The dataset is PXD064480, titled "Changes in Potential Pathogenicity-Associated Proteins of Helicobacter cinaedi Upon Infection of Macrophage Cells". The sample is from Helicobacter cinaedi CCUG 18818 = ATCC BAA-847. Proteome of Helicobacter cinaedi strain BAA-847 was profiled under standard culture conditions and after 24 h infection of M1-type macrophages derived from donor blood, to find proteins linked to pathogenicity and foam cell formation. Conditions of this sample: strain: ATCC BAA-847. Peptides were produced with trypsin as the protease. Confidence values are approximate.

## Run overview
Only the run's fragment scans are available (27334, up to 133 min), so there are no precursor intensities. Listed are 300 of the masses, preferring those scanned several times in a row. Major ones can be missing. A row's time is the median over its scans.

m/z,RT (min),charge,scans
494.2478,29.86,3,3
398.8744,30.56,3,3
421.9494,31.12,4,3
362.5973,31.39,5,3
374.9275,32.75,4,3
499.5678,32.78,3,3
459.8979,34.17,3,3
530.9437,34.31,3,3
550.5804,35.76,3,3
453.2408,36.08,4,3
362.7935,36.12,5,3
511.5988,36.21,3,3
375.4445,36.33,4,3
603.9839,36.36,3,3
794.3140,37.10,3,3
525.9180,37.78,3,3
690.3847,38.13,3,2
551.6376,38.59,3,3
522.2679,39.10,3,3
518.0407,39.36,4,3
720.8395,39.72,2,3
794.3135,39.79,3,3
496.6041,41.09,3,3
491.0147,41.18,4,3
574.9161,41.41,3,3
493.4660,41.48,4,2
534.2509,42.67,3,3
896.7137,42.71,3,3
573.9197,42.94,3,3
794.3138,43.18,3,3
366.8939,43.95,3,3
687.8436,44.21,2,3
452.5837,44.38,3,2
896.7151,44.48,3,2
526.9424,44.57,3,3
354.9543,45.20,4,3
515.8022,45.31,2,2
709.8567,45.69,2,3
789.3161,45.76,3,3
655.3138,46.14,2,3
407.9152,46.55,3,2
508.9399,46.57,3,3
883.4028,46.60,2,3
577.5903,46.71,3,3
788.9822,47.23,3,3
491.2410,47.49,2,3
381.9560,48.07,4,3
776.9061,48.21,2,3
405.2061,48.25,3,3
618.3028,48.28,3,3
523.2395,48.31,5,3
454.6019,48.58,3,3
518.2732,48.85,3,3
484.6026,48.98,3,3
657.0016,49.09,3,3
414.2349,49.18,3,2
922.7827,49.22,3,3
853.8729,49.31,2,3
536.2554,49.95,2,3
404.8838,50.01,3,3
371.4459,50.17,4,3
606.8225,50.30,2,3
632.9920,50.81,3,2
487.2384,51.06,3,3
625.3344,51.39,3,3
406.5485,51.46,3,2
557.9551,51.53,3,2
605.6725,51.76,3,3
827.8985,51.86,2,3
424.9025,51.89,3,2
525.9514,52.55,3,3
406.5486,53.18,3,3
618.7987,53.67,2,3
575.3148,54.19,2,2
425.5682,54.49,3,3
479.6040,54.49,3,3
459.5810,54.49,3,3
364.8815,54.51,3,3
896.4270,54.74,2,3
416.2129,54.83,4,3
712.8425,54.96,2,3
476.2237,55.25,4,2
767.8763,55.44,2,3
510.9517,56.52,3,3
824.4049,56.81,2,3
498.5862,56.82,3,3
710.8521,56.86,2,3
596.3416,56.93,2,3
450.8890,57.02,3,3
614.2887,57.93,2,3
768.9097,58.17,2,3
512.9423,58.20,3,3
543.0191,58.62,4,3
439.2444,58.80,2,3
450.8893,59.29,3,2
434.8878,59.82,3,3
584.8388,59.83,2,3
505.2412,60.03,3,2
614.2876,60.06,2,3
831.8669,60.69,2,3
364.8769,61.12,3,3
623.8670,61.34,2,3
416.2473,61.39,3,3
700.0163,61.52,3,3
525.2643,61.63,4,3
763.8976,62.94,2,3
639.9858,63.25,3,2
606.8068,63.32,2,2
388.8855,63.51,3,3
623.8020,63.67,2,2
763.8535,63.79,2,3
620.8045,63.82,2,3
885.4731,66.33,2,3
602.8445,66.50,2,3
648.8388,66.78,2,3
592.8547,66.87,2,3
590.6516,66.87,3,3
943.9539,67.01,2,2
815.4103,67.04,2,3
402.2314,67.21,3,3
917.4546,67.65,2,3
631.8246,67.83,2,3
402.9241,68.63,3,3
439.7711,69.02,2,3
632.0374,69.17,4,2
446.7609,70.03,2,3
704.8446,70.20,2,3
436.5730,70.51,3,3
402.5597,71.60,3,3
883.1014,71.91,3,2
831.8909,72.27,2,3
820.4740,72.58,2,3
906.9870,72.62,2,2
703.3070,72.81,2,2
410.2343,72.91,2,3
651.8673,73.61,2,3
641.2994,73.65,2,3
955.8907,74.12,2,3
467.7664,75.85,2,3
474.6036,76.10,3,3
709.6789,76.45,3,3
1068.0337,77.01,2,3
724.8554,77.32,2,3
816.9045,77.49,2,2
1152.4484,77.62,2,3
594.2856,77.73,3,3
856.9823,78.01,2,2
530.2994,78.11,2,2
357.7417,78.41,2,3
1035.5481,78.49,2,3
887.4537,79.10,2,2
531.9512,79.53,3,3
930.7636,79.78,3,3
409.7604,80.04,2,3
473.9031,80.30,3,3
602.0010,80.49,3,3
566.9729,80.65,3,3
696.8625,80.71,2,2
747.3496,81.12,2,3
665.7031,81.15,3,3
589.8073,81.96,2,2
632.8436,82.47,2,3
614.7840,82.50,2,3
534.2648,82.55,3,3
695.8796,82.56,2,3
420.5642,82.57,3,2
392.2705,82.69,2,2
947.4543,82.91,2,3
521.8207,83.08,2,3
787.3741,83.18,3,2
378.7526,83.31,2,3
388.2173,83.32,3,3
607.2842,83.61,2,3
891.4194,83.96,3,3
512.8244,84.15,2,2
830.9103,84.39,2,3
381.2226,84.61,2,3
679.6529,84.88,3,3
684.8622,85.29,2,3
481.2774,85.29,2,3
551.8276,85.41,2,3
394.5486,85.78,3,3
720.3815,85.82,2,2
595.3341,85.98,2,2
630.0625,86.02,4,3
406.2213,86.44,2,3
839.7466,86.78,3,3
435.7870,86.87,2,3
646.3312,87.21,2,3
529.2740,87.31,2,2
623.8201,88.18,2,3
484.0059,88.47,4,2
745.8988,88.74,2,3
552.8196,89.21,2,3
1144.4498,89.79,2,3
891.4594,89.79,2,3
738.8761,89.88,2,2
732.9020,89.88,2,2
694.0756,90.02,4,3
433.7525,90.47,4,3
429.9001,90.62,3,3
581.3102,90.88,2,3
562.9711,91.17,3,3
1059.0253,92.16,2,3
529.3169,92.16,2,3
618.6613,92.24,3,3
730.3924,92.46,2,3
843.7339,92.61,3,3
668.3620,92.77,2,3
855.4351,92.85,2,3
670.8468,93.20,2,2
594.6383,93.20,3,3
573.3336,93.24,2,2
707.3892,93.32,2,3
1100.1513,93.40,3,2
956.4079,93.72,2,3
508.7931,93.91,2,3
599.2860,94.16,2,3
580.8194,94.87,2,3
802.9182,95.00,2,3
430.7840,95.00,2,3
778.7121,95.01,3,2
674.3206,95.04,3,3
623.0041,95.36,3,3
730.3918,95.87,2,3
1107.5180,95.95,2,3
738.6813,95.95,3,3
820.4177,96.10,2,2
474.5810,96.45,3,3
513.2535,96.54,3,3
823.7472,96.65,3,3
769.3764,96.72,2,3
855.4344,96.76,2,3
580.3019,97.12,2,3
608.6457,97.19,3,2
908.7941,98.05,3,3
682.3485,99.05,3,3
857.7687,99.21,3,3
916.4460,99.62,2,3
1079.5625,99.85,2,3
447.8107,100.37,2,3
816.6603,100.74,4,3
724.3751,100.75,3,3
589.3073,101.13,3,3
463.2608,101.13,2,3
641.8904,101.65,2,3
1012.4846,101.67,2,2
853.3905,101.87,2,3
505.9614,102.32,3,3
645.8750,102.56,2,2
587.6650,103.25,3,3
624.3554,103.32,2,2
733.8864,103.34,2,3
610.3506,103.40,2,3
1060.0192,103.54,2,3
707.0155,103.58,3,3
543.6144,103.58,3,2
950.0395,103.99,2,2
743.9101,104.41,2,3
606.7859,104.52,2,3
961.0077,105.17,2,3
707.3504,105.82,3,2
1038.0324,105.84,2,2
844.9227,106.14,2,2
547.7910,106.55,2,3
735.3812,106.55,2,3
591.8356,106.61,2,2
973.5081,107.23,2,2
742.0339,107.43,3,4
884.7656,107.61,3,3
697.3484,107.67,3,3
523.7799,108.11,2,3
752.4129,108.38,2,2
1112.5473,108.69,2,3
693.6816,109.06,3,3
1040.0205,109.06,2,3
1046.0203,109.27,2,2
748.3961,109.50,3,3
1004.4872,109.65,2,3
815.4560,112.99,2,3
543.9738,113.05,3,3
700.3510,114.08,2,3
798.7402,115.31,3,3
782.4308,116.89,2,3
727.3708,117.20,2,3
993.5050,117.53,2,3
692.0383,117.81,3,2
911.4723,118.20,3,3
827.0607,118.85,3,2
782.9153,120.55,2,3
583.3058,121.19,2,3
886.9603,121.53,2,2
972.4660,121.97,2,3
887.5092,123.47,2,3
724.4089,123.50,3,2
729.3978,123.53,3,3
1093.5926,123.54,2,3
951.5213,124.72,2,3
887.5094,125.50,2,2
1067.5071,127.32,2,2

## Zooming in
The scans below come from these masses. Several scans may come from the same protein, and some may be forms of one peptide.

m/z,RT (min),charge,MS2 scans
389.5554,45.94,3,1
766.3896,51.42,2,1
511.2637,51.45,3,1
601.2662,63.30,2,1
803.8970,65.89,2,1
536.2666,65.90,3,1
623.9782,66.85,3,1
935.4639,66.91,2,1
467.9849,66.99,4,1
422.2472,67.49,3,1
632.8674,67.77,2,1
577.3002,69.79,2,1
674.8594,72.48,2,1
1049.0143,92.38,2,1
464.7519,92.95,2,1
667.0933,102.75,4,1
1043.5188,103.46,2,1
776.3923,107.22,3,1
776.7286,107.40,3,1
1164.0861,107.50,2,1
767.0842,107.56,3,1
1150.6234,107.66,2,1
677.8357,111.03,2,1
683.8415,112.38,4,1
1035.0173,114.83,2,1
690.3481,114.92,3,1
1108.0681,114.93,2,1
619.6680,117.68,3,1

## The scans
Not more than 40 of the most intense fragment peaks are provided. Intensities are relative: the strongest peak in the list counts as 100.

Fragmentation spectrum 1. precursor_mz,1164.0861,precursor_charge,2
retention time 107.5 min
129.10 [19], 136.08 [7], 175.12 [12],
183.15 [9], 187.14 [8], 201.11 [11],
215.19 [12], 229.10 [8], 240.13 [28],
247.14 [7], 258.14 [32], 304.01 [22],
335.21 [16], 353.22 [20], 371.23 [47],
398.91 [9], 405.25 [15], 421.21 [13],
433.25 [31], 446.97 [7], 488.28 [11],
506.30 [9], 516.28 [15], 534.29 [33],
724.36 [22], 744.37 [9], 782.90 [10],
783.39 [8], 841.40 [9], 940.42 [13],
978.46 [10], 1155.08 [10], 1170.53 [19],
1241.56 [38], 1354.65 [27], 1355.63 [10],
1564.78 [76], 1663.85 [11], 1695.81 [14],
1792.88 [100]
Putative peptide: EKLYPMPILATETDETYVGR as its M+1 isotope
Est. probability: 0.99
Other possibilities: nothing close
From: Aspartate-semialdehyde dehydrogenase (asd, A0AAI8QGU1)
Peaks accounted for:
136.08 → imm Y
175.12 → y1
201.11 → internal PM-CO
229.10 → internal PM
240.13 → b2-H2O
258.14 → b2
353.22 → b3-H2O
371.23 → b3
405.25 → internal KLY
421.21 → internal TYVG
506.30 → a4
516.28 → b4-H2O
534.29 → b4
724.36 → y6
744.37 → b6-H2O
782.90 → y14^2
940.42 → y8
978.46 → y17^2
1155.08 → precursor-NH3^2
1170.53 → y10
1241.56 → y11
1354.65 → y12
1564.78 → y14
1695.81 → y15
1792.88 → y16

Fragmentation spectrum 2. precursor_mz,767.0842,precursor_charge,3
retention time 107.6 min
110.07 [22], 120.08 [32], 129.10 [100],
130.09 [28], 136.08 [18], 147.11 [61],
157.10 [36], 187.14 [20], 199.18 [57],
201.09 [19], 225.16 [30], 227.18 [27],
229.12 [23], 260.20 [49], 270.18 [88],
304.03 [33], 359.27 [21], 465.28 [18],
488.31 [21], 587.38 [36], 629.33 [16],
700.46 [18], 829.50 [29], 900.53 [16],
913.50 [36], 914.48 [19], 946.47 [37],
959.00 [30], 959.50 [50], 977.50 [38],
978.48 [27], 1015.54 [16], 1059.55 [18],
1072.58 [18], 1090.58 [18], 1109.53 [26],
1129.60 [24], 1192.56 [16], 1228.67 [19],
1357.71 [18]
Putative peptide: GVLLTTDNKEVDNAEIVEVLK
Est. probability: 0.99
Other possibilities: nothing close
From: Selenium metabolism protein (yedF, A0AAI8QH14)
Peaks accounted for:
129.10 → a2
130.09 → y1-NH3
147.11 → y1
157.10 → b2
199.18 → internal LL-CO
201.09 → internal AE
227.18 → internal LL
229.12 → internal EV
260.20 → y2
270.18 → b3
359.27 → y3
488.31 → y4
587.38 → y5
700.46 → y6
829.50 → y7
959.00 → y17^2
959.50 → y17^2 isotope
1015.54 → y18^2
1129.60 → y10
1228.67 → y11
1357.71 → y12

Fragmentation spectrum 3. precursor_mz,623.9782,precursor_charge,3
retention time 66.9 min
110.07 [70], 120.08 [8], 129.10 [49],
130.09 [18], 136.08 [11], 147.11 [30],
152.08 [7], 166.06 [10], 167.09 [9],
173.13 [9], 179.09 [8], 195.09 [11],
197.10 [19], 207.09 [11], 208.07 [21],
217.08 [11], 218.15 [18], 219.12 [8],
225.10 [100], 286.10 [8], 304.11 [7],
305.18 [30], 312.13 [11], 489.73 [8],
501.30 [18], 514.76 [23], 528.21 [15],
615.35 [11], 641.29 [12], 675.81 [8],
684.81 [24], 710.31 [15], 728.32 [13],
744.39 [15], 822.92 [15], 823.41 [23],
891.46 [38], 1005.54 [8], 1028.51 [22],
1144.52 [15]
Putative peptide: SHSESISIHFENPVSAK as its M+1 isotope
Est. probability: 0.99
Other possibilities: nothing close
From: Aspartate-semialdehyde dehydrogenase (asd, A0AAI8QGU1)
Peaks accounted for:
110.07 → imm H
120.08 → imm F
129.10 → y1-H2O
130.09 → y1-NH3
147.11 → y1
197.10 → a2
207.09 → b2-H2O
217.08 → internal SE
218.15 → y2
225.10 → b2
286.10 → internal SES-H2O
304.11 → internal SES
305.18 → y3
312.13 → b3
489.73 → b9^2
501.30 → y5
514.76 → y9^2
615.35 → y6
641.29 → b6
675.81 → b12-H2O^2
684.81 → b12^2
710.31 → b7-H2O
728.32 → b7
744.39 → y7
822.92 → y15^2
891.46 → y8
1028.51 → y9

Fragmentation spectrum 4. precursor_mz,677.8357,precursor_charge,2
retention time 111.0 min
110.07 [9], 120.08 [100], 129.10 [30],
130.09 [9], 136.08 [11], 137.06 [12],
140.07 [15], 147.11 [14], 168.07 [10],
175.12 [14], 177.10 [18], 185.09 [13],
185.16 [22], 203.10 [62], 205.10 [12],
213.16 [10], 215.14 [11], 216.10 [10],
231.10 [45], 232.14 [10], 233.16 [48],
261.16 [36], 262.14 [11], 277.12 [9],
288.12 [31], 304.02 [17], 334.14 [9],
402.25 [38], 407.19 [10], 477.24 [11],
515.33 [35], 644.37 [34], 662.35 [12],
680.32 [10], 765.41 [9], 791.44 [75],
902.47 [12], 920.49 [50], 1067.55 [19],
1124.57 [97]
Putative peptide: TEGFEFEIGLGR
Est. probability: 0.99
Other possibilities: nothing close
From: Selenium metabolism protein (yedF, A0AAI8QH14)
Peaks accounted for:
120.08 → imm F
175.12 → y1
177.10 → internal GF-CO
203.10 → a2
205.10 → internal GF
231.10 → b2
232.14 → y2
277.12 → internal FE
288.12 → b3
334.14 → internal EGF
402.25 → y4
515.33 → y5
644.37 → y6
791.44 → y7
902.47 → y8-H2O
920.49 → y8
1067.55 → y9
1124.57 → y10

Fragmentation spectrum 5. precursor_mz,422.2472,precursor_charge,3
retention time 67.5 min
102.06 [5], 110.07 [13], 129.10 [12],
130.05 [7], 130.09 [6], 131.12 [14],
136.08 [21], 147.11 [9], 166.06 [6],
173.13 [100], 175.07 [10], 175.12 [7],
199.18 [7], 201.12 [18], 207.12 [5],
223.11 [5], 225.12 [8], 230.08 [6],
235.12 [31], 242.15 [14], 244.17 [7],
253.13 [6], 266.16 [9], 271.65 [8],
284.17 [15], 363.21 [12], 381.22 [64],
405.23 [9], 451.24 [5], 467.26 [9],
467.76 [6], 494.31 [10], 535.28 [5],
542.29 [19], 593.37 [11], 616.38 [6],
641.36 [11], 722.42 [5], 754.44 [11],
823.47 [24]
Putative peptide: SLLQTEVLPHK
Est. probability: 0.99
Other possibilities: nothing close
From: Selenium metabolism protein (yedF, A0AAI8QH14)
Peaks accounted for:
102.06 → imm E
110.07 → imm H
129.10 → y1-H2O
130.09 → y1-NH3
147.11 → y1
173.13 → a2
201.12 → b2
207.12 → internal PH-CO
235.12 → internal PH
242.15 → internal LQ
266.16 → y2-H2O
284.17 → y2
363.21 → y3-H2O
381.22 → y3
467.26 → y8-H2O^2
467.76 → y8-NH3^2
494.31 → y4
593.37 → y5
722.42 → y6
823.47 → y7
Likely also present: DSYM[+15.9949]LVHVMR [z=3] - y1 175.12, y3 405.23, y4 542.29, y5 641.36, y6 754.44

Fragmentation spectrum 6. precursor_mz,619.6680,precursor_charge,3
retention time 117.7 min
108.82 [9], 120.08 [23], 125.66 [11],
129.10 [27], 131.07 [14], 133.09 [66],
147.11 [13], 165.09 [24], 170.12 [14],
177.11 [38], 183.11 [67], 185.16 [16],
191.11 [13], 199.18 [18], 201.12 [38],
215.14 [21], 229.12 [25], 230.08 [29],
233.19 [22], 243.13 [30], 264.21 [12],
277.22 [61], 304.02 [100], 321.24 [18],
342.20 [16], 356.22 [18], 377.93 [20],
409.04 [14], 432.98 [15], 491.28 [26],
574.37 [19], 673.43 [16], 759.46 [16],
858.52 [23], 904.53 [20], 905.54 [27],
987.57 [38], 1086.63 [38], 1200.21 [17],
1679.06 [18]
Putative peptide: EVDNAEIVEVLKELEK
Est. probability: 0.90
Other possibilities: nothing close
From: Selenium metabolism protein (yedF, A0AAI8QH14)
Peaks accounted for:
129.10 → y1-H2O
147.11 → y1
201.12 → a2
229.12 → b2
759.46 → y6
858.52 → y7
987.57 → y8
1086.63 → y9

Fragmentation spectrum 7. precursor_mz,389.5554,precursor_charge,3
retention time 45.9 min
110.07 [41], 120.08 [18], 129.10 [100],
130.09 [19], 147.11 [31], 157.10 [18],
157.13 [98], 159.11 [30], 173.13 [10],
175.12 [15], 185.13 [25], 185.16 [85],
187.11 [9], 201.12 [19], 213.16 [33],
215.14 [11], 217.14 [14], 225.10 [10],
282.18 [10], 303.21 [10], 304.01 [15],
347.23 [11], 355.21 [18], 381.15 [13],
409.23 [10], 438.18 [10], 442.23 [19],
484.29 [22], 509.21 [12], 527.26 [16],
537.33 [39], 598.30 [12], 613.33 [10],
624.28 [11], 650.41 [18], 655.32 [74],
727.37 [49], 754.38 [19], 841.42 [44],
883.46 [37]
Putative peptide: ALVGVNEHSLK
Est. probability: 0.99
Other possibilities: nothing close
From: Selenium metabolism protein (yedF, A0AAI8QH14)
Peaks accounted for:
110.07 → imm H
129.10 → y1-H2O
130.09 → y1-NH3
147.11 → y1
157.13 → a2
185.13 → b2
347.23 → y3
381.15 → internal NEH
442.23 → y8^2
484.29 → y4
613.33 → y5
727.37 → y6
883.46 → y8

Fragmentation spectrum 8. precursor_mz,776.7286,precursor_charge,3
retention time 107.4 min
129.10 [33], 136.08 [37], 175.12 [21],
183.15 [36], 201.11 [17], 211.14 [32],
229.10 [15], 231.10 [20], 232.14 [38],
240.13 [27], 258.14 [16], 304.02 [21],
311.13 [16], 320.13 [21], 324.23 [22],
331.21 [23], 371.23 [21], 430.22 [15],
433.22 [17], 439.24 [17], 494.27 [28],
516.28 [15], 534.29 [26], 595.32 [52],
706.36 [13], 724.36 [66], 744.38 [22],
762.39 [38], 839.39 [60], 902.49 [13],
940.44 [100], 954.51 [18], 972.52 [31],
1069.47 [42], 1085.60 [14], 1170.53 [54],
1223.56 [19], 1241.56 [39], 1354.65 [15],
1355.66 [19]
Putative peptide: EKLYPMPILATETDETYVGR as its M+2 isotope
Est. probability: 0.99
Other possibilities: nothing close
From: Aspartate-semialdehyde dehydrogenase (asd, A0AAI8QGU1)
Peaks accounted for:
136.08 → imm Y
175.12 → y1
183.15 → internal PI-CO
201.11 → internal PM-CO
211.14 → internal PI
229.10 → internal PM
231.10 → internal TE
232.14 → y2
240.13 → b2-H2O
258.14 → b2
324.23 → internal PIL
331.21 → y3
371.23 → b3
430.22 → b7^2
439.24 → internal PMPI
494.27 → y4
516.28 → b4-H2O
534.29 → b4
595.32 → y5
706.36 → y6-H2O
724.36 → y6
744.38 → b6-H2O
762.39 → b6
839.39 → y7
940.44 → y8
954.51 → b8-H2O
972.52 → b8
1069.47 → y9
1085.60 → b9
1170.53 → y10
1223.56 → y11-H2O
1241.56 → y11
1354.65 → y12
1355.66 → y12 isotope

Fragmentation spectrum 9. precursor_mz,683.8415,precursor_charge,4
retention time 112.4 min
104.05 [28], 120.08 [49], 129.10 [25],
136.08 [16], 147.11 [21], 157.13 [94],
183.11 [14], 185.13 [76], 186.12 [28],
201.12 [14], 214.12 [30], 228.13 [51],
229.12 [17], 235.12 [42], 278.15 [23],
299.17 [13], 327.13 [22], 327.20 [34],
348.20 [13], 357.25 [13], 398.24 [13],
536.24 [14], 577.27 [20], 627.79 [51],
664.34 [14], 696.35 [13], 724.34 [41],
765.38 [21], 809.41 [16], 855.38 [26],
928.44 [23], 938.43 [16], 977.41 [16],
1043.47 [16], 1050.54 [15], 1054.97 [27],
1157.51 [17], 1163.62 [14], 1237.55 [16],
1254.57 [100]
Putative peptide: LALNVIPHIDNFMPNDYTKEEMK
Est. probability: 0.99
Other possibilities: nothing close
From: Aspartate-semialdehyde dehydrogenase (asd, A0AAI8QGU1)
Peaks accounted for:
104.05 → imm M
120.08 → imm F
129.10 → y1-H2O
136.08 → imm Y
147.11 → y1
157.13 → a2
185.13 → b2
186.12 → internal NV-CO
201.12 → internal ID-CO
214.12 → internal NV
228.13 → internal LN
229.12 → internal ID
235.12 → internal PH
278.15 → y2
299.17 → internal ALN
327.13 → internal PND
327.20 → internal LNV
348.20 → internal IPH
398.24 → internal ALNV
536.24 → y4
577.27 → internal PHIDN
627.79 → y10^2
664.34 → y5
724.34 → internal PHIDNF
765.38 → y6
928.44 → y7
1043.47 → y8
1054.97 → y17^2
1157.51 → y9
1237.55 → y10-NH3
1254.57 → y10

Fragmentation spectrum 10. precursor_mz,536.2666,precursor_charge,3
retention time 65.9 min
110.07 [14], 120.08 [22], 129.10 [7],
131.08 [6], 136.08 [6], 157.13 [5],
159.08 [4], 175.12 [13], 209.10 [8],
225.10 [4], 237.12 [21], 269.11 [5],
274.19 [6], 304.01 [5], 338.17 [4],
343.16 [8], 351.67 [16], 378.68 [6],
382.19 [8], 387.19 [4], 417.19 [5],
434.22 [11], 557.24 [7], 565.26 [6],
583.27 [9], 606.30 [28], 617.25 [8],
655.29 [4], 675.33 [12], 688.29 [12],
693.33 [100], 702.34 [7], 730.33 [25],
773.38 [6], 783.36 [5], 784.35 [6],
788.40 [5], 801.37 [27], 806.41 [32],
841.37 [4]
Putative peptide: IMHSNFAISATC[+57.0215]VR
Est. probability: 0.99
Other possibilities: nothing close
From: Aspartate-semialdehyde dehydrogenase (asd, A0AAI8QGU1)
Peaks accounted for:
110.07 → imm H
120.08 → imm F
131.08 → internal SA-CO
159.08 → internal SA
175.12 → y1
225.10 → internal HS
269.11 → internal MH
274.19 → y2
338.17 → y6-H2O^2
382.19 → b3
417.19 → y3-NH3
434.22 → y3
565.26 → b5-H2O
583.27 → b5
606.30 → y5
675.33 → y6-H2O
693.33 → y6
702.34 → a6
730.33 → b6
773.38 → a7
783.36 → b7-H2O
784.35 → b7-NH3
788.40 → y7-H2O
801.37 → b7
806.41 → y7

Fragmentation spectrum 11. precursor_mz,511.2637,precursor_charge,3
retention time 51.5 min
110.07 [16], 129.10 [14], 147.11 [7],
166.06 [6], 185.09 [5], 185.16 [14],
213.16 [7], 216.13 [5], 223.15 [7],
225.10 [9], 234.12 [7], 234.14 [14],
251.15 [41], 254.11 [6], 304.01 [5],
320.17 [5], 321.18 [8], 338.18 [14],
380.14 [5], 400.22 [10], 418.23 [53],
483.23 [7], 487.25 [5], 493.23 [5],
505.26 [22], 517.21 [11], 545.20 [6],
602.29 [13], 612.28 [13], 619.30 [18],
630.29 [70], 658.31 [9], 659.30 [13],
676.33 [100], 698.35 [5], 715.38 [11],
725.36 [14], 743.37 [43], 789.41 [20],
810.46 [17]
Putative peptide: LHSYEIIGNSPSSK
Est. probability: 0.99
Other possibilities: nothing close
From: Selenium metabolism protein (yedF, A0AAI8QH14)
Peaks accounted for:
110.07 → imm H
129.10 → y1-H2O
147.11 → y1
185.09 → internal SP
216.13 → y2-H2O
223.15 → a2
225.10 → internal HS
234.14 → y2
251.15 → b2
320.17 → b3-H2O
321.18 → y3
338.18 → b3
380.14 → internal SYE
400.22 → y4-H2O
418.23 → y4
483.23 → b4-H2O
487.25 → y5-H2O
493.23 → internal SYEI
505.26 → y5
517.21 → internal HSYE
612.28 → b5-H2O
619.30 → y6
630.29 → b5
658.31 → y7-H2O
659.30 → y7-NH3
676.33 → y7
715.38 → a6
725.36 → b6-H2O
743.37 → b6
789.41 → y8

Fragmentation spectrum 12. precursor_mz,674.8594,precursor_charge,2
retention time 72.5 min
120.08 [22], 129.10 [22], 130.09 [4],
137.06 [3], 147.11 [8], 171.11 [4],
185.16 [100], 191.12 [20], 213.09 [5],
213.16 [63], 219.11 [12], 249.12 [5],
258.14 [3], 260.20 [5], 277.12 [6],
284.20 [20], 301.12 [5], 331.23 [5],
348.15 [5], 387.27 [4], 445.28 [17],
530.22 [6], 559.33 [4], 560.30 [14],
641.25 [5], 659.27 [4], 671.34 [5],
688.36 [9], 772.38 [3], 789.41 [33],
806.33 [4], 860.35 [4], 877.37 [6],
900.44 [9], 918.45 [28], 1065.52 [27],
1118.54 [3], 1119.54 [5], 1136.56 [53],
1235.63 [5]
Putative peptide: IVAFETQDNALK
Est. probability: 0.99
Other possibilities: nothing close
From: FeoA domain protein (HCBAA847_1808, A0AAI8QHR7)
Peaks accounted for:
120.08 → imm F
129.10 → y1-H2O
130.09 → y1-NH3
147.11 → y1
171.11 → internal VA
185.16 → a2
191.12 → internal AF-CO
213.16 → b2
219.11 → internal AF
249.12 → internal FE-CO
260.20 → y2
277.12 → internal FE
284.20 → b3
301.12 → internal DNA
331.23 → y3
348.15 → internal AFE
445.28 → y4
560.30 → b5
671.34 → y6-NH3
688.36 → y6
772.38 → b7-NH3
789.41 → b7
900.44 → y8-H2O
918.45 → y8
1065.52 → y9
1118.54 → y10-H2O
1119.54 → y10-NH3
1136.56 → y10
1235.63 → y11

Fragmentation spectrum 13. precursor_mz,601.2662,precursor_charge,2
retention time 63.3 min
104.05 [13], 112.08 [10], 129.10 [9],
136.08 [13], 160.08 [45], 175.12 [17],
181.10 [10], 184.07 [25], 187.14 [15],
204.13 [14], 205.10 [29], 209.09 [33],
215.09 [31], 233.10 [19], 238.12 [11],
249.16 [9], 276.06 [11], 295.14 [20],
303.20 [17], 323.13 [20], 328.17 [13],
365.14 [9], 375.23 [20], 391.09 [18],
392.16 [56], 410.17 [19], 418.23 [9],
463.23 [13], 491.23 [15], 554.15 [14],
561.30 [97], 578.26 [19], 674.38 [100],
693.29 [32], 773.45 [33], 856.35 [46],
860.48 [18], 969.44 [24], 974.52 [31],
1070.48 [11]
Putative peptide: MTLYDC[+57.0215]DVGK
Est. probability: 0.99
Other possibilities: nothing close
From: FeoA domain protein (HCBAA847_1808, A0AAI8QHR7)
Peaks accounted for:
104.05 → imm M
129.10 → y1-H2O
136.08 → imm Y
204.13 → y2
205.10 → a2
215.09 → b2-H2O
233.10 → b2
303.20 → y3
328.17 → b3-H2O
391.09 → internal DC[+57.0215]D
418.23 → y4
554.15 → internal YDC[+57.0215]D
578.26 → y5
693.29 → y6
856.35 → y7
969.44 → y8
1070.48 → y9
Likely also present: EPGGSVIGESLR [z=2] - y1 175.12, y3 375.23, y5 561.30, y6 674.38, y7 773.45, y8 860.48, y10 974.52

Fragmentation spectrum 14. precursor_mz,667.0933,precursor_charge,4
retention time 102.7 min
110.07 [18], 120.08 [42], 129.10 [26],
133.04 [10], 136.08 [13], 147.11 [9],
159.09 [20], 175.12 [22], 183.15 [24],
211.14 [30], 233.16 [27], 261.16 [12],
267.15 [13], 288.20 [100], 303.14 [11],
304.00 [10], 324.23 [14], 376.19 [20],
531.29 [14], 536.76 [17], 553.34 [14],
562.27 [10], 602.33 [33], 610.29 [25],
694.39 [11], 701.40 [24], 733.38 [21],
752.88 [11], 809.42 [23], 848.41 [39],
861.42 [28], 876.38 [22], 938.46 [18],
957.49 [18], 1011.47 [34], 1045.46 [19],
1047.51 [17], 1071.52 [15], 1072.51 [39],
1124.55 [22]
Putative peptide: VREDNFDKHILHLWC[+57.0215]VADQIR as its M+1 isotope
Est. probability: 0.90
Other possibilities: nothing close
From: Aspartate-semialdehyde dehydrogenase (asd, A0AAI8QGU1)
Peaks accounted for:
110.07 → imm H
120.08 → b2-NH3^2
133.04 → imm C(cam)
159.09 → imm W
175.12 → y1
288.20 → y2
531.29 → y4
562.27 → b9-H2O^2
602.33 → y5
701.40 → y6
752.88 → b12^2
809.42 → b13^2
861.42 → y7
876.38 → b7
1047.51 → y8

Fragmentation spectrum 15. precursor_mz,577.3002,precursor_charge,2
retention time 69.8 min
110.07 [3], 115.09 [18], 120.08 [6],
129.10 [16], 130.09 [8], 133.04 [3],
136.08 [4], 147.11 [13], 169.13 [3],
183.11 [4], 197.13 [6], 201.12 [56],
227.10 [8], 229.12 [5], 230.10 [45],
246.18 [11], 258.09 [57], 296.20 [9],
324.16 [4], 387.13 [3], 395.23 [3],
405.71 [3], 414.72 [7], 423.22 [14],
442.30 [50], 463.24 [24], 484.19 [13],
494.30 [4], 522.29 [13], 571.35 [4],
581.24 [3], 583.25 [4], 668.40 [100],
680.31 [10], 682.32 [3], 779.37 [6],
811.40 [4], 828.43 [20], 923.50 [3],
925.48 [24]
Putative peptide: DLPC[+57.0215]PEPVVK
Est. probability: 0.99
Other possibilities: nothing close
From: Selenium metabolism protein (yedF, A0AAI8QH14)
Peaks accounted for:
129.10 → y1-H2O
130.09 → y1-NH3
133.04 → imm C(cam)
147.11 → y1
169.13 → internal PV-CO
197.13 → internal PV
201.12 → a2
227.10 → internal PE
229.12 → b2
230.10 → internal PC[+57.0215]-CO
246.18 → y2
258.09 → internal PC[+57.0215]
296.20 → internal PVV
324.16 → internal PEP
387.13 → internal C[+57.0215]PE
405.71 → y7-H2O^2
414.72 → y7^2
423.22 → internal PEPV
442.30 → y4
463.24 → y8^2
484.19 → internal PC[+57.0215]PE
522.29 → internal PEPVV
571.35 → y5
581.24 → internal PC[+57.0215]PEP
583.25 → b5
668.40 → y6
680.31 → internal PC[+57.0215]PEPV
811.40 → y7-NH3
828.43 → y7
925.48 → y8

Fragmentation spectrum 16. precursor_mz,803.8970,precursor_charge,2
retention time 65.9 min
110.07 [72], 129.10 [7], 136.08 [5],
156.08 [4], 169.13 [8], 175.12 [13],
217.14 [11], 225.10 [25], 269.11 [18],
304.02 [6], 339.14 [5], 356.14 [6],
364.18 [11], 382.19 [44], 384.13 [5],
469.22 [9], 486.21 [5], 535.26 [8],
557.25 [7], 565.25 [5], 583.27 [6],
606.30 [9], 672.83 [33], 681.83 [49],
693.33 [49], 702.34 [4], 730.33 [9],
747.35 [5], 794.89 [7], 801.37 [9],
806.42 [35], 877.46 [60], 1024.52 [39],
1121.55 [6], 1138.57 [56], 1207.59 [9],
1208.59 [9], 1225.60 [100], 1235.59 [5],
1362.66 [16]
Same neutral mass as scan 10, in a different charge state and at about the same time. Shared peaks include that scan's b3, b5, b6, b7, y1, y5, y6 and y7.
Putative peptide: IMHSNFAISATC[+57.0215]VR
Est. probability: 0.99
Other possibilities: nothing close
From: Aspartate-semialdehyde dehydrogenase (asd, A0AAI8QGU1)
Peaks accounted for:
110.07 → imm H
175.12 → y1
217.14 → a2
225.10 → internal HS
269.11 → internal MH
339.14 → internal HSN
356.14 → internal MHS
364.18 → b3-H2O
382.19 → b3
469.22 → b4
486.21 → internal HSNF
535.26 → y4
565.25 → b5-H2O
583.27 → b5
606.30 → y5
672.83 → y12-H2O^2
681.83 → y12^2
693.33 → y6
702.34 → a6
730.33 → b6
747.35 → y13^2
794.89 → precursor-H2O^2
801.37 → b7
806.42 → y7
877.46 → y8
1024.52 → y9
1121.55 → y10-NH3
1138.57 → y10
1207.59 → y11-H2O
1208.59 → y11-H2O isotope
1225.60 → y11
1362.66 → y12

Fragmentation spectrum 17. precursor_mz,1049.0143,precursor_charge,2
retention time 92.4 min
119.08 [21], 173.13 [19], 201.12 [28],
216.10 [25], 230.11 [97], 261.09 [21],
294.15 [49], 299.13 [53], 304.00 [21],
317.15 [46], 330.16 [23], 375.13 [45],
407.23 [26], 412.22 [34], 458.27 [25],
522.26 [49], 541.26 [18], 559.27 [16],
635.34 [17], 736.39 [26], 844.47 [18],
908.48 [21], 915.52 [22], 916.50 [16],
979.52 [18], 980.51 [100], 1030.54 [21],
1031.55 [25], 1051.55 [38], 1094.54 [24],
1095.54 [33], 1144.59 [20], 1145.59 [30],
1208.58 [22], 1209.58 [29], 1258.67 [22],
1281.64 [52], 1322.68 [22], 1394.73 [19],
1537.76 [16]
Putative peptide: MENLSQITEAPTGSNTLYK
Est. probability: 0.90
Other possibilities: nothing close
From: ABC transporter, permease protein (oppB, A0AAI8MM43)
Peaks accounted for:
261.09 → b2
375.13 → b3
980.51 → y9
1051.55 → y10
1281.64 → y12
1394.73 → y13

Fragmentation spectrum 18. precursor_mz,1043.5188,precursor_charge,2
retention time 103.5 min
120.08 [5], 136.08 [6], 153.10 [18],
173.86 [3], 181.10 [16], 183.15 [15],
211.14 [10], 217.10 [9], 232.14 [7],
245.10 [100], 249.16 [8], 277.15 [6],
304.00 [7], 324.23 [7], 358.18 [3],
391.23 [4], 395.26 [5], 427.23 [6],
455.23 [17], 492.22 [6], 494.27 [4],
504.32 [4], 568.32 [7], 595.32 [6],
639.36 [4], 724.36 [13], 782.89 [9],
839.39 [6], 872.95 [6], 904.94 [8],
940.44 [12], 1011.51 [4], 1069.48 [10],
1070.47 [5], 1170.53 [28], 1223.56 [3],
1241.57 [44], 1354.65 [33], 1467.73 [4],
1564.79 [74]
Putative peptide: LYPM[+15.9949]PILATETDETYVGR as its M+1 isotope
Est. probability: 0.99
Other possibilities: nothing close
From: Aspartate-semialdehyde dehydrogenase (asd, A0AAI8QGU1)
Peaks accounted for:
136.08 → imm Y
183.15 → internal PI-CO
211.14 → internal PI
217.10 → internal PM[+15.9949]-CO
232.14 → y2
245.10 → internal PM[+15.9949]
249.16 → a2
277.15 → b2
324.23 → internal PIL
358.18 → internal M[+15.9949]PI
395.26 → internal PILA
455.23 → internal PM[+15.9949]PI
494.27 → y4
568.32 → internal PM[+15.9949]PIL
595.32 → y5
639.36 → internal PM[+15.9949]PILA
724.36 → y6
782.89 → y14^2
839.39 → y7
872.95 → y16-CH4SO^2
904.94 → y16^2
940.44 → y8
1069.48 → y9
1170.53 → y10
1223.56 → y11-H2O
1241.57 → y11
1354.65 → y12
1467.73 → y13
1564.79 → y14

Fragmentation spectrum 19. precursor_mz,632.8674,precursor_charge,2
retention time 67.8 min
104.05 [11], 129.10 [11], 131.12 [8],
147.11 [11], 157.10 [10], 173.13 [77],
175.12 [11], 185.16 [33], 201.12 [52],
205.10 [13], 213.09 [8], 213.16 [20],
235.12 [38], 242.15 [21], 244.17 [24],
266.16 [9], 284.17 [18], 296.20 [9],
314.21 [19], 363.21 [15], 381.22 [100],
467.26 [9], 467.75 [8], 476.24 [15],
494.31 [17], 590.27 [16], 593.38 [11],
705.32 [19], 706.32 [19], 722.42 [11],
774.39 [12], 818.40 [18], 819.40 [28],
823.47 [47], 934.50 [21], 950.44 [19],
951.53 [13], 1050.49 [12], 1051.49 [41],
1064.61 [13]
Same neutral mass as scan 5, at another charge and at about the same time. Shared peaks include that scan's b2, y1, y2, y3, y4, y5, y6 and y7.
Putative peptide: SLLQTEVLPHK
Est. probability: 0.99
Other possibilities: nothing close
From: Selenium metabolism protein (yedF, A0AAI8QH14)
Peaks accounted for:
129.10 → y1-H2O
147.11 → y1
173.13 → a2
201.12 → b2
235.12 → internal PH
242.15 → internal LQ
266.16 → y2-H2O
284.17 → y2
296.20 → b3-H2O
314.21 → b3
363.21 → y3-H2O
381.22 → y3
467.26 → y8-H2O^2
467.75 → y8-NH3^2
494.31 → y4
593.38 → y5
722.42 → y6
823.47 → y7
934.50 → y8-NH3
951.53 → y8
1064.61 → y9
Likely also present: VLTMLNDTAER [z=2] - y1 175.12, b2 213.16, y4 476.24, y6 705.32, y7 818.40, y9 1050.49

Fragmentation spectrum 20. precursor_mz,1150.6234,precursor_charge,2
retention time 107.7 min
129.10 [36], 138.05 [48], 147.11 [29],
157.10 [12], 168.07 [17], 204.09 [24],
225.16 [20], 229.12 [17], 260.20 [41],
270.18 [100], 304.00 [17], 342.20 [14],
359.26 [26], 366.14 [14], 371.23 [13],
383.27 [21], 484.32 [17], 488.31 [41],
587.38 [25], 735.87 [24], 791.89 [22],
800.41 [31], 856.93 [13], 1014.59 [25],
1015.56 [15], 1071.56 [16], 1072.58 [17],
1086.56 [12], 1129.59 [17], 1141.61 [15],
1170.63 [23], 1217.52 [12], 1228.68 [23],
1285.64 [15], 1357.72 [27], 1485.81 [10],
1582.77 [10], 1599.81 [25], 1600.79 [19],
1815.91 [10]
Putative peptide: GVLLTTDNKEVDNAEIVEVLK as its M+1 isotope
Est. probability: 0.99
Other possibilities: nothing close
From: Selenium metabolism protein (yedF, A0AAI8QH14)
Peaks accounted for:
129.10 → a2
147.11 → y1
157.10 → b2
229.12 → internal EV
260.20 → y2
270.18 → b3
342.20 → internal EIV
359.26 → y3
383.27 → b4
484.32 → b5
488.31 → y4
587.38 → y5
735.87 → b14^2
791.89 → b15-NH3^2
800.41 → b15^2
856.93 → b16^2
1014.59 → y9
1071.56 → b10
1129.59 → y10
1141.61 → precursor-NH3^2
1170.63 → b11
1228.68 → y11
1285.64 → b12
1357.72 → y12
1485.81 → y13
1582.77 → b15-NH3
1599.81 → b15
1815.91 → y16

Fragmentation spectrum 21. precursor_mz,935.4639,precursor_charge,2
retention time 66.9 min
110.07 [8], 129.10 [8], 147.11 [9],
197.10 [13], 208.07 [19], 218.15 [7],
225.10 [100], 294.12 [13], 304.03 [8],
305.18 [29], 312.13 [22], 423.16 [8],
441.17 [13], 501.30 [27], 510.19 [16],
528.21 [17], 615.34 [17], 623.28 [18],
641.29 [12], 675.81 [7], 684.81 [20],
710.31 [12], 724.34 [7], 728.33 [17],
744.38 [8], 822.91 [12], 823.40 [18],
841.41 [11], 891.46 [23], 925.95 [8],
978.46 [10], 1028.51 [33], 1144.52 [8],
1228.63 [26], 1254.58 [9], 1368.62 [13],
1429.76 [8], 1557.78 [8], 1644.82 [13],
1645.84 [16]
Putative peptide: SHSESISIHFENPVSAK as its M+1 isotope
Est. probability: 0.99
Other possibilities: nothing close
From: Aspartate-semialdehyde dehydrogenase (asd, A0AAI8QGU1)
Peaks accounted for:
110.07 → imm H
129.10 → y1-H2O
147.11 → y1
197.10 → a2
218.15 → y2
225.10 → b2
294.12 → b3-H2O
305.18 → y3
312.13 → b3
423.16 → b4-H2O
441.17 → b4
501.30 → y5
510.19 → b5-H2O
528.21 → b5
615.34 → y6
623.28 → b6-H2O
641.29 → b6
675.81 → b12-H2O^2
684.81 → b12^2
710.31 → b7-H2O
724.34 → b13-H2O^2
728.33 → b7
744.38 → y7
822.91 → y15^2
823.40 → b8-H2O
841.41 → b8
891.46 → y8
925.95 → precursor-H2O^2
978.46 → b9
1028.51 → y9
1228.63 → y11
1254.58 → b11
1368.62 → b12
1557.78 → y14
1644.82 → y15

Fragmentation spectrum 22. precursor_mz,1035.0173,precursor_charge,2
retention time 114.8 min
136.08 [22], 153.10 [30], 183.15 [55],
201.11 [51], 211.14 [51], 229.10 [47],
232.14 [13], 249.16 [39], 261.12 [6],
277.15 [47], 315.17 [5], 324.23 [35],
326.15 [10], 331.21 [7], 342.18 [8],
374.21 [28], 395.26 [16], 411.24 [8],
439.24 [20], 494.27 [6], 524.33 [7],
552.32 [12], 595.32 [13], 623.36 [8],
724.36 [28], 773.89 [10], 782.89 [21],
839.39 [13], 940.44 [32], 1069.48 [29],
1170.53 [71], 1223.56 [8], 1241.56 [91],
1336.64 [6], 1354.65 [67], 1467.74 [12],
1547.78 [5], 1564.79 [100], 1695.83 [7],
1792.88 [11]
Putative peptide: LYPMPILATETDETYVGR
Est. probability: 0.99
Other possibilities: nothing close
From: Aspartate-semialdehyde dehydrogenase (asd, A0AAI8QGU1)
Peaks accounted for:
136.08 → imm Y
183.15 → internal PI-CO
201.11 → internal PM-CO
211.14 → internal PI
229.10 → internal PM
232.14 → y2
249.16 → a2
261.12 → internal YP
277.15 → b2
324.23 → internal PIL
326.15 → internal PMP
331.21 → y3
342.18 → internal MPI
374.21 → b3
395.26 → internal PILA
439.24 → internal PMPI
494.27 → y4
552.32 → internal PMPIL
595.32 → y5
623.36 → internal PMPILA
724.36 → y6
773.89 → y14-H2O^2
782.89 → y14^2
839.39 → y7
940.44 → y8
1069.48 → y9
1170.53 → y10
1223.56 → y11-H2O
1241.56 → y11
1336.64 → y12-H2O
1354.65 → y12
1467.74 → y13
1564.79 → y14
1695.83 → y15
1792.88 → y16

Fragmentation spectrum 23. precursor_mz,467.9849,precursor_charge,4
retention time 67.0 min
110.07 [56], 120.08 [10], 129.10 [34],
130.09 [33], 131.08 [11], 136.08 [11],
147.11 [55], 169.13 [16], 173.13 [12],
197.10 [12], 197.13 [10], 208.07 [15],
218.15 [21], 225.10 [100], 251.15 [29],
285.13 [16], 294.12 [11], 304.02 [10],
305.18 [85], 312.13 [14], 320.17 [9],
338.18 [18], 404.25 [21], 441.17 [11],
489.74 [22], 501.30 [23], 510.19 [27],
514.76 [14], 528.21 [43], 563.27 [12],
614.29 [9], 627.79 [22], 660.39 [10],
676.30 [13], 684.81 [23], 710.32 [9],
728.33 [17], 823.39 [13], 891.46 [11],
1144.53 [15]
Putative peptide: SHSESISIHFENPVSAK
Est. probability: 0.99
Other possibilities: nothing close
From: Aspartate-semialdehyde dehydrogenase (asd, A0AAI8QGU1)
Peaks accounted for:
110.07 → imm H
120.08 → imm F
129.10 → y1-H2O
130.09 → y1-NH3
147.11 → y1
197.10 → a2
218.15 → y2
225.10 → b2
251.15 → y5^2
285.13 → internal HF
294.12 → b3-H2O
305.18 → y3
312.13 → b3
320.17 → internal SIH-H2O
338.18 → internal SIH
404.25 → y4
441.17 → b4
489.74 → b9^2
501.30 → y5
510.19 → b5-H2O
514.76 → y9^2
528.21 → b5
563.27 → b10^2
627.79 → b11^2
676.30 → b12-NH3^2
684.81 → b12^2
823.39 → b8-H2O
891.46 → y8

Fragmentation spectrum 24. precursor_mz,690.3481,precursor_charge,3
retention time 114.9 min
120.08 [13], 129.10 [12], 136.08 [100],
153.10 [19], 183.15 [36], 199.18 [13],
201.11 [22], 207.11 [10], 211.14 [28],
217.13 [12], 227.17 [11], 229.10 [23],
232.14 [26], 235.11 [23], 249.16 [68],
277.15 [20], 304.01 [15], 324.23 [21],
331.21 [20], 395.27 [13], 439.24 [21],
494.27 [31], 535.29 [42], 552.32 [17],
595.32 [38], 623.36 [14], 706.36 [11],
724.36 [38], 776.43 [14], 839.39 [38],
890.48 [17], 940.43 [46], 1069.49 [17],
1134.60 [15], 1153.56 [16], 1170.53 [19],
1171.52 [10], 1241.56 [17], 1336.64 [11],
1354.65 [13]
The same neutral mass as scan 22, in a different charge state and at about the same time. The peaks in common include scan 22's y5, y6, y7, y8, y9, y10, y11 and y12.
Putative peptide: LYPMPILATETDETYVGR
Est. probability: 0.99
Other possibilities: nothing close
From: Aspartate-semialdehyde dehydrogenase (asd, A0AAI8QGU1)
Peaks accounted for:
136.08 → imm Y
183.15 → internal PI-CO
199.18 → internal IL-CO
201.11 → internal PM-CO
211.14 → internal PI
227.17 → internal IL
229.10 → internal PM
232.14 → y2
249.16 → a2
277.15 → b2
324.23 → internal PIL
331.21 → y3
395.27 → internal PILA
439.24 → internal PMPI
494.27 → y4
552.32 → internal PMPIL
595.32 → y5
623.36 → internal PMPILA
706.36 → y6-H2O
724.36 → y6
839.39 → y7
940.43 → y8
1069.49 → y9
1170.53 → y10
1241.56 → y11
1336.64 → y12-H2O
1354.65 → y12

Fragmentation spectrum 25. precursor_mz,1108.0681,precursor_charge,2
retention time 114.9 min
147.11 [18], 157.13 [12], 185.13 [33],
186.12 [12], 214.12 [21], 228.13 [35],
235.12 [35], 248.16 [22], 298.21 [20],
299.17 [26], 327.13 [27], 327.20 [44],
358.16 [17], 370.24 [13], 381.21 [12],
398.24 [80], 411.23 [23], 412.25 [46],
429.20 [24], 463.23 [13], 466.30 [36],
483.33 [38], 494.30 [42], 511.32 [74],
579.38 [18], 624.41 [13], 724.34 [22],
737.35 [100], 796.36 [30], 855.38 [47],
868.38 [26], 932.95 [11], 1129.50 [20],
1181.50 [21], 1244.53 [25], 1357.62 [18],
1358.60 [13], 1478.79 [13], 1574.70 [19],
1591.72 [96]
Compared with scan 9, this peptide measures about 517.22 Da lighter. Recurring here: that scan's b2 and y1. Shifted by that mass, divided by the ion's charge: that scan's y6 to 248.16 (y2 here), y7 to 411.23 (y3 here), y10 to 737.35 (y6 here), y17^2 to 796.36 (y13^2 here).
Putative peptide: LALNVIPHIDNFMPNDYTK
Est. probability: 0.99
Other possibilities: nothing close
From: Aspartate-semialdehyde dehydrogenase (asd, A0AAI8QGU1)
Peaks accounted for:
147.11 → y1
157.13 → a2
185.13 → b2
186.12 → internal NV-CO
214.12 → internal NV
228.13 → internal LN
235.12 → internal PH
248.16 → y2
298.21 → b3
299.17 → internal ALN
327.13 → internal PND
327.20 → internal LNV
398.24 → internal ALNV
411.23 → y3
412.25 → b4
463.23 → internal PHID
483.33 → a5
494.30 → b5-NH3
511.32 → b5
624.41 → b6
724.34 → internal PHIDNF
737.35 → y6
796.36 → y13^2
868.38 → y7
1129.50 → y9
1244.53 → y10
1357.62 → y11
1478.79 → b13
1574.70 → y13-NH3
1591.72 → y13

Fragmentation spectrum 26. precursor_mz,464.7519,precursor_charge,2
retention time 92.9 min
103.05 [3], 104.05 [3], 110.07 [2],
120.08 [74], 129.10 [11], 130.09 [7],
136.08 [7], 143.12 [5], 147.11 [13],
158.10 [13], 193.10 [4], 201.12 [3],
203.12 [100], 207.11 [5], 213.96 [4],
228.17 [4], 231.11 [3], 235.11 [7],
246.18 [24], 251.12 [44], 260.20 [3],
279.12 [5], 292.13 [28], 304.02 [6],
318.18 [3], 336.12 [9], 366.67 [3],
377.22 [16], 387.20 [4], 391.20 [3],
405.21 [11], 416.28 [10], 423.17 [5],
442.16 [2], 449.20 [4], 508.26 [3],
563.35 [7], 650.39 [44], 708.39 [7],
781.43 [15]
Putative peptide: FMSFGIVK
Est. probability: 0.99
Other possibilities: nothing close
From: FeoA domain protein (HCBAA847_1808, A0AAI8QHR7)
Peaks accounted for:
104.05 → imm M
120.08 → imm F
129.10 → y1-H2O
130.09 → y1-NH3
147.11 → y1
207.11 → internal SF-CO
228.17 → y2-H2O
235.11 → internal SF
246.18 → y2
251.12 → a2
279.12 → b2
292.13 → internal SFG
318.18 → internal FGI
405.21 → internal SFGI
416.28 → y4
423.17 → internal MSFG
563.35 → y5
650.39 → y6
781.43 → y7

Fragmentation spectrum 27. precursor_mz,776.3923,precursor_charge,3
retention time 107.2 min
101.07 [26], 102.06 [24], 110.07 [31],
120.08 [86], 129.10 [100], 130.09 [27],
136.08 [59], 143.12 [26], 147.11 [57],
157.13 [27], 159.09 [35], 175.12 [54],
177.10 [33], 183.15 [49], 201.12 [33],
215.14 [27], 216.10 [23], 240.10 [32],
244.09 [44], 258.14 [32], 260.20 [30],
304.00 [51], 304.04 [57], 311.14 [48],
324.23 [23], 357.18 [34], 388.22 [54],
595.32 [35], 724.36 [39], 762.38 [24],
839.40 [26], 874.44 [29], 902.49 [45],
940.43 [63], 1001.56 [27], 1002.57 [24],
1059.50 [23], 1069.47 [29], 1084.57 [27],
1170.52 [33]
Putative peptide: EKLYPMPILATETDETYVGR as its M+1 isotope
Est. probability: 0.90
Other possibilities: nothing close
From: Aspartate-semialdehyde dehydrogenase (asd, A0AAI8QGU1)
Peaks accounted for:
102.06 → a1
136.08 → imm Y
175.12 → y1
258.14 → b2
324.23 → internal PIL
595.32 → y5
724.36 → y6
762.38 → b6
839.40 → y7
940.43 → y8
1069.47 → y9
1170.52 → y10

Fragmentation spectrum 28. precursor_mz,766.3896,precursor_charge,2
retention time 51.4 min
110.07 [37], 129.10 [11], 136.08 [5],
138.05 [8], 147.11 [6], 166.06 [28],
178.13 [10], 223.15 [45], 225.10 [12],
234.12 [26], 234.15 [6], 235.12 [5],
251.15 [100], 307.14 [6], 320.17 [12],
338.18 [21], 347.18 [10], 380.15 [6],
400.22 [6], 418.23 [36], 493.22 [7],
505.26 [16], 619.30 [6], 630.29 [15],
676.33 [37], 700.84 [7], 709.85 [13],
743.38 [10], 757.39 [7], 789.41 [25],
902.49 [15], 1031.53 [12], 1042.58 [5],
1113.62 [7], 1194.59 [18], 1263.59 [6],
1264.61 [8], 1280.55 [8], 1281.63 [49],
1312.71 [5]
Same neutral mass as scan 11, at another charge and at about the same time. Recurring here: that scan's b6, y1, y2, y4, y5, y6, y7 and y8.
Putative peptide: LHSYEIIGNSPSSK
Est. probability: 0.99
Other possibilities: nothing close
From: Selenium metabolism protein (yedF, A0AAI8QH14)
Peaks accounted for:
110.07 → imm H
129.10 → y1-H2O
136.08 → imm Y
147.11 → y1
223.15 → a2
225.10 → internal HS
234.15 → y2
251.15 → b2
320.17 → b3-H2O
338.18 → b3
380.15 → internal SYE
400.22 → y4-H2O
418.23 → y4
505.26 → y5
619.30 → y6
630.29 → b5
676.33 → y7
700.84 → y13-H2O^2
709.85 → y13^2
743.38 → b6
757.39 → precursor-H2O^2
789.41 → y8
902.49 → y9
1031.53 → y10
1194.59 → y11
1264.61 → y12-NH3
1281.63 → y12

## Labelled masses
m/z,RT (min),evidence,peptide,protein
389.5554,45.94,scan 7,ALVGVNEHSLK,yedF
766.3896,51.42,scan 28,LHSYEIIGNSPSSK,yedF
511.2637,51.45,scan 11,LHSYEIIGNSPSSK,yedF
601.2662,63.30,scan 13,MTLYDC[+57.0215]DVGK,FeoA domain protein (A0AAI8QHR7)
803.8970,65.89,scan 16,IMHSNFAISATC[+57.0215]VR,asd
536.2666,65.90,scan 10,IMHSNFAISATC[+57.0215]VR,asd
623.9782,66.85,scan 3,SHSESISIHFENPVSAK as its M+1 isotope,asd
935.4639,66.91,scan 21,SHSESISIHFENPVSAK as its M+1 isotope,asd
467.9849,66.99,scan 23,SHSESISIHFENPVSAK,asd
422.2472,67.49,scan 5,SLLQTEVLPHK,yedF
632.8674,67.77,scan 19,SLLQTEVLPHK,yedF
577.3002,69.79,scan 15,DLPC[+57.0215]PEPVVK,yedF
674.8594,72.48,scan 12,IVAFETQDNALK,FeoA domain protein (A0AAI8QHR7)
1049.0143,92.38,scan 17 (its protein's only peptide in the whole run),MENLSQITEAPTGSNTLYK,oppB (rests on one peptide)
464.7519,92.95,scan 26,FMSFGIVK,FeoA domain protein (A0AAI8QHR7)
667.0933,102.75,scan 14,VREDNFDKHILHLWC[+57.0215]VADQIR as its M+1 isotope,asd
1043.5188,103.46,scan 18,LYPM[+15.9949]PILATETDETYVGR as its M+1 isotope,asd
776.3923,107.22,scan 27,EKLYPMPILATETDETYVGR as its M+1 isotope,asd
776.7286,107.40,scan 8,EKLYPMPILATETDETYVGR as its M+2 isotope,asd
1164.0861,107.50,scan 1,EKLYPMPILATETDETYVGR as its M+1 isotope,asd
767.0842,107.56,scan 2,GVLLTTDNKEVDNAEIVEVLK,yedF
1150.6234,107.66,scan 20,GVLLTTDNKEVDNAEIVEVLK as its M+1 isotope,yedF
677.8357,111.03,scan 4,TEGFEFEIGLGR,yedF
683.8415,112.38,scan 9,LALNVIPHIDNFMPNDYTKEEMK,asd
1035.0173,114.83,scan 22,LYPMPILATETDETYVGR,asd
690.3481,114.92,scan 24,LYPMPILATETDETYVGR,asd
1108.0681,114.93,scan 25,LALNVIPHIDNFMPNDYTK,asd
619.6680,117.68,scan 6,EVDNAEIVEVLKELEK,yedF

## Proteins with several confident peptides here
- Scans 1, 3, 8, 9, 10, 14, 16, 18, 21, 22, 23, 24, 25 and 27: 7 peptides of Aspartate-semialdehyde dehydrogenase (asd, A0AAI8QGU1). These scans cover residues 197-219, 227-240, 246-262 and 282-322 of its 342 residues.
- Scans 2, 4, 5, 6, 7, 11, 15, 19, 20 and 28: 7 peptides of Selenium metabolism protein (yedF, A0AAI8QH14). These scans cover residues 11-20, 24-48, 57-68, 119-129 and 136-160 of its 205 residues.
- Scans 12, 13 and 26: 3 peptides of FeoA domain protein (HCBAA847_1808, A0AAI8QHR7). These scans cover residues 1-10, 14-25 and 28-35 of its 77 residues.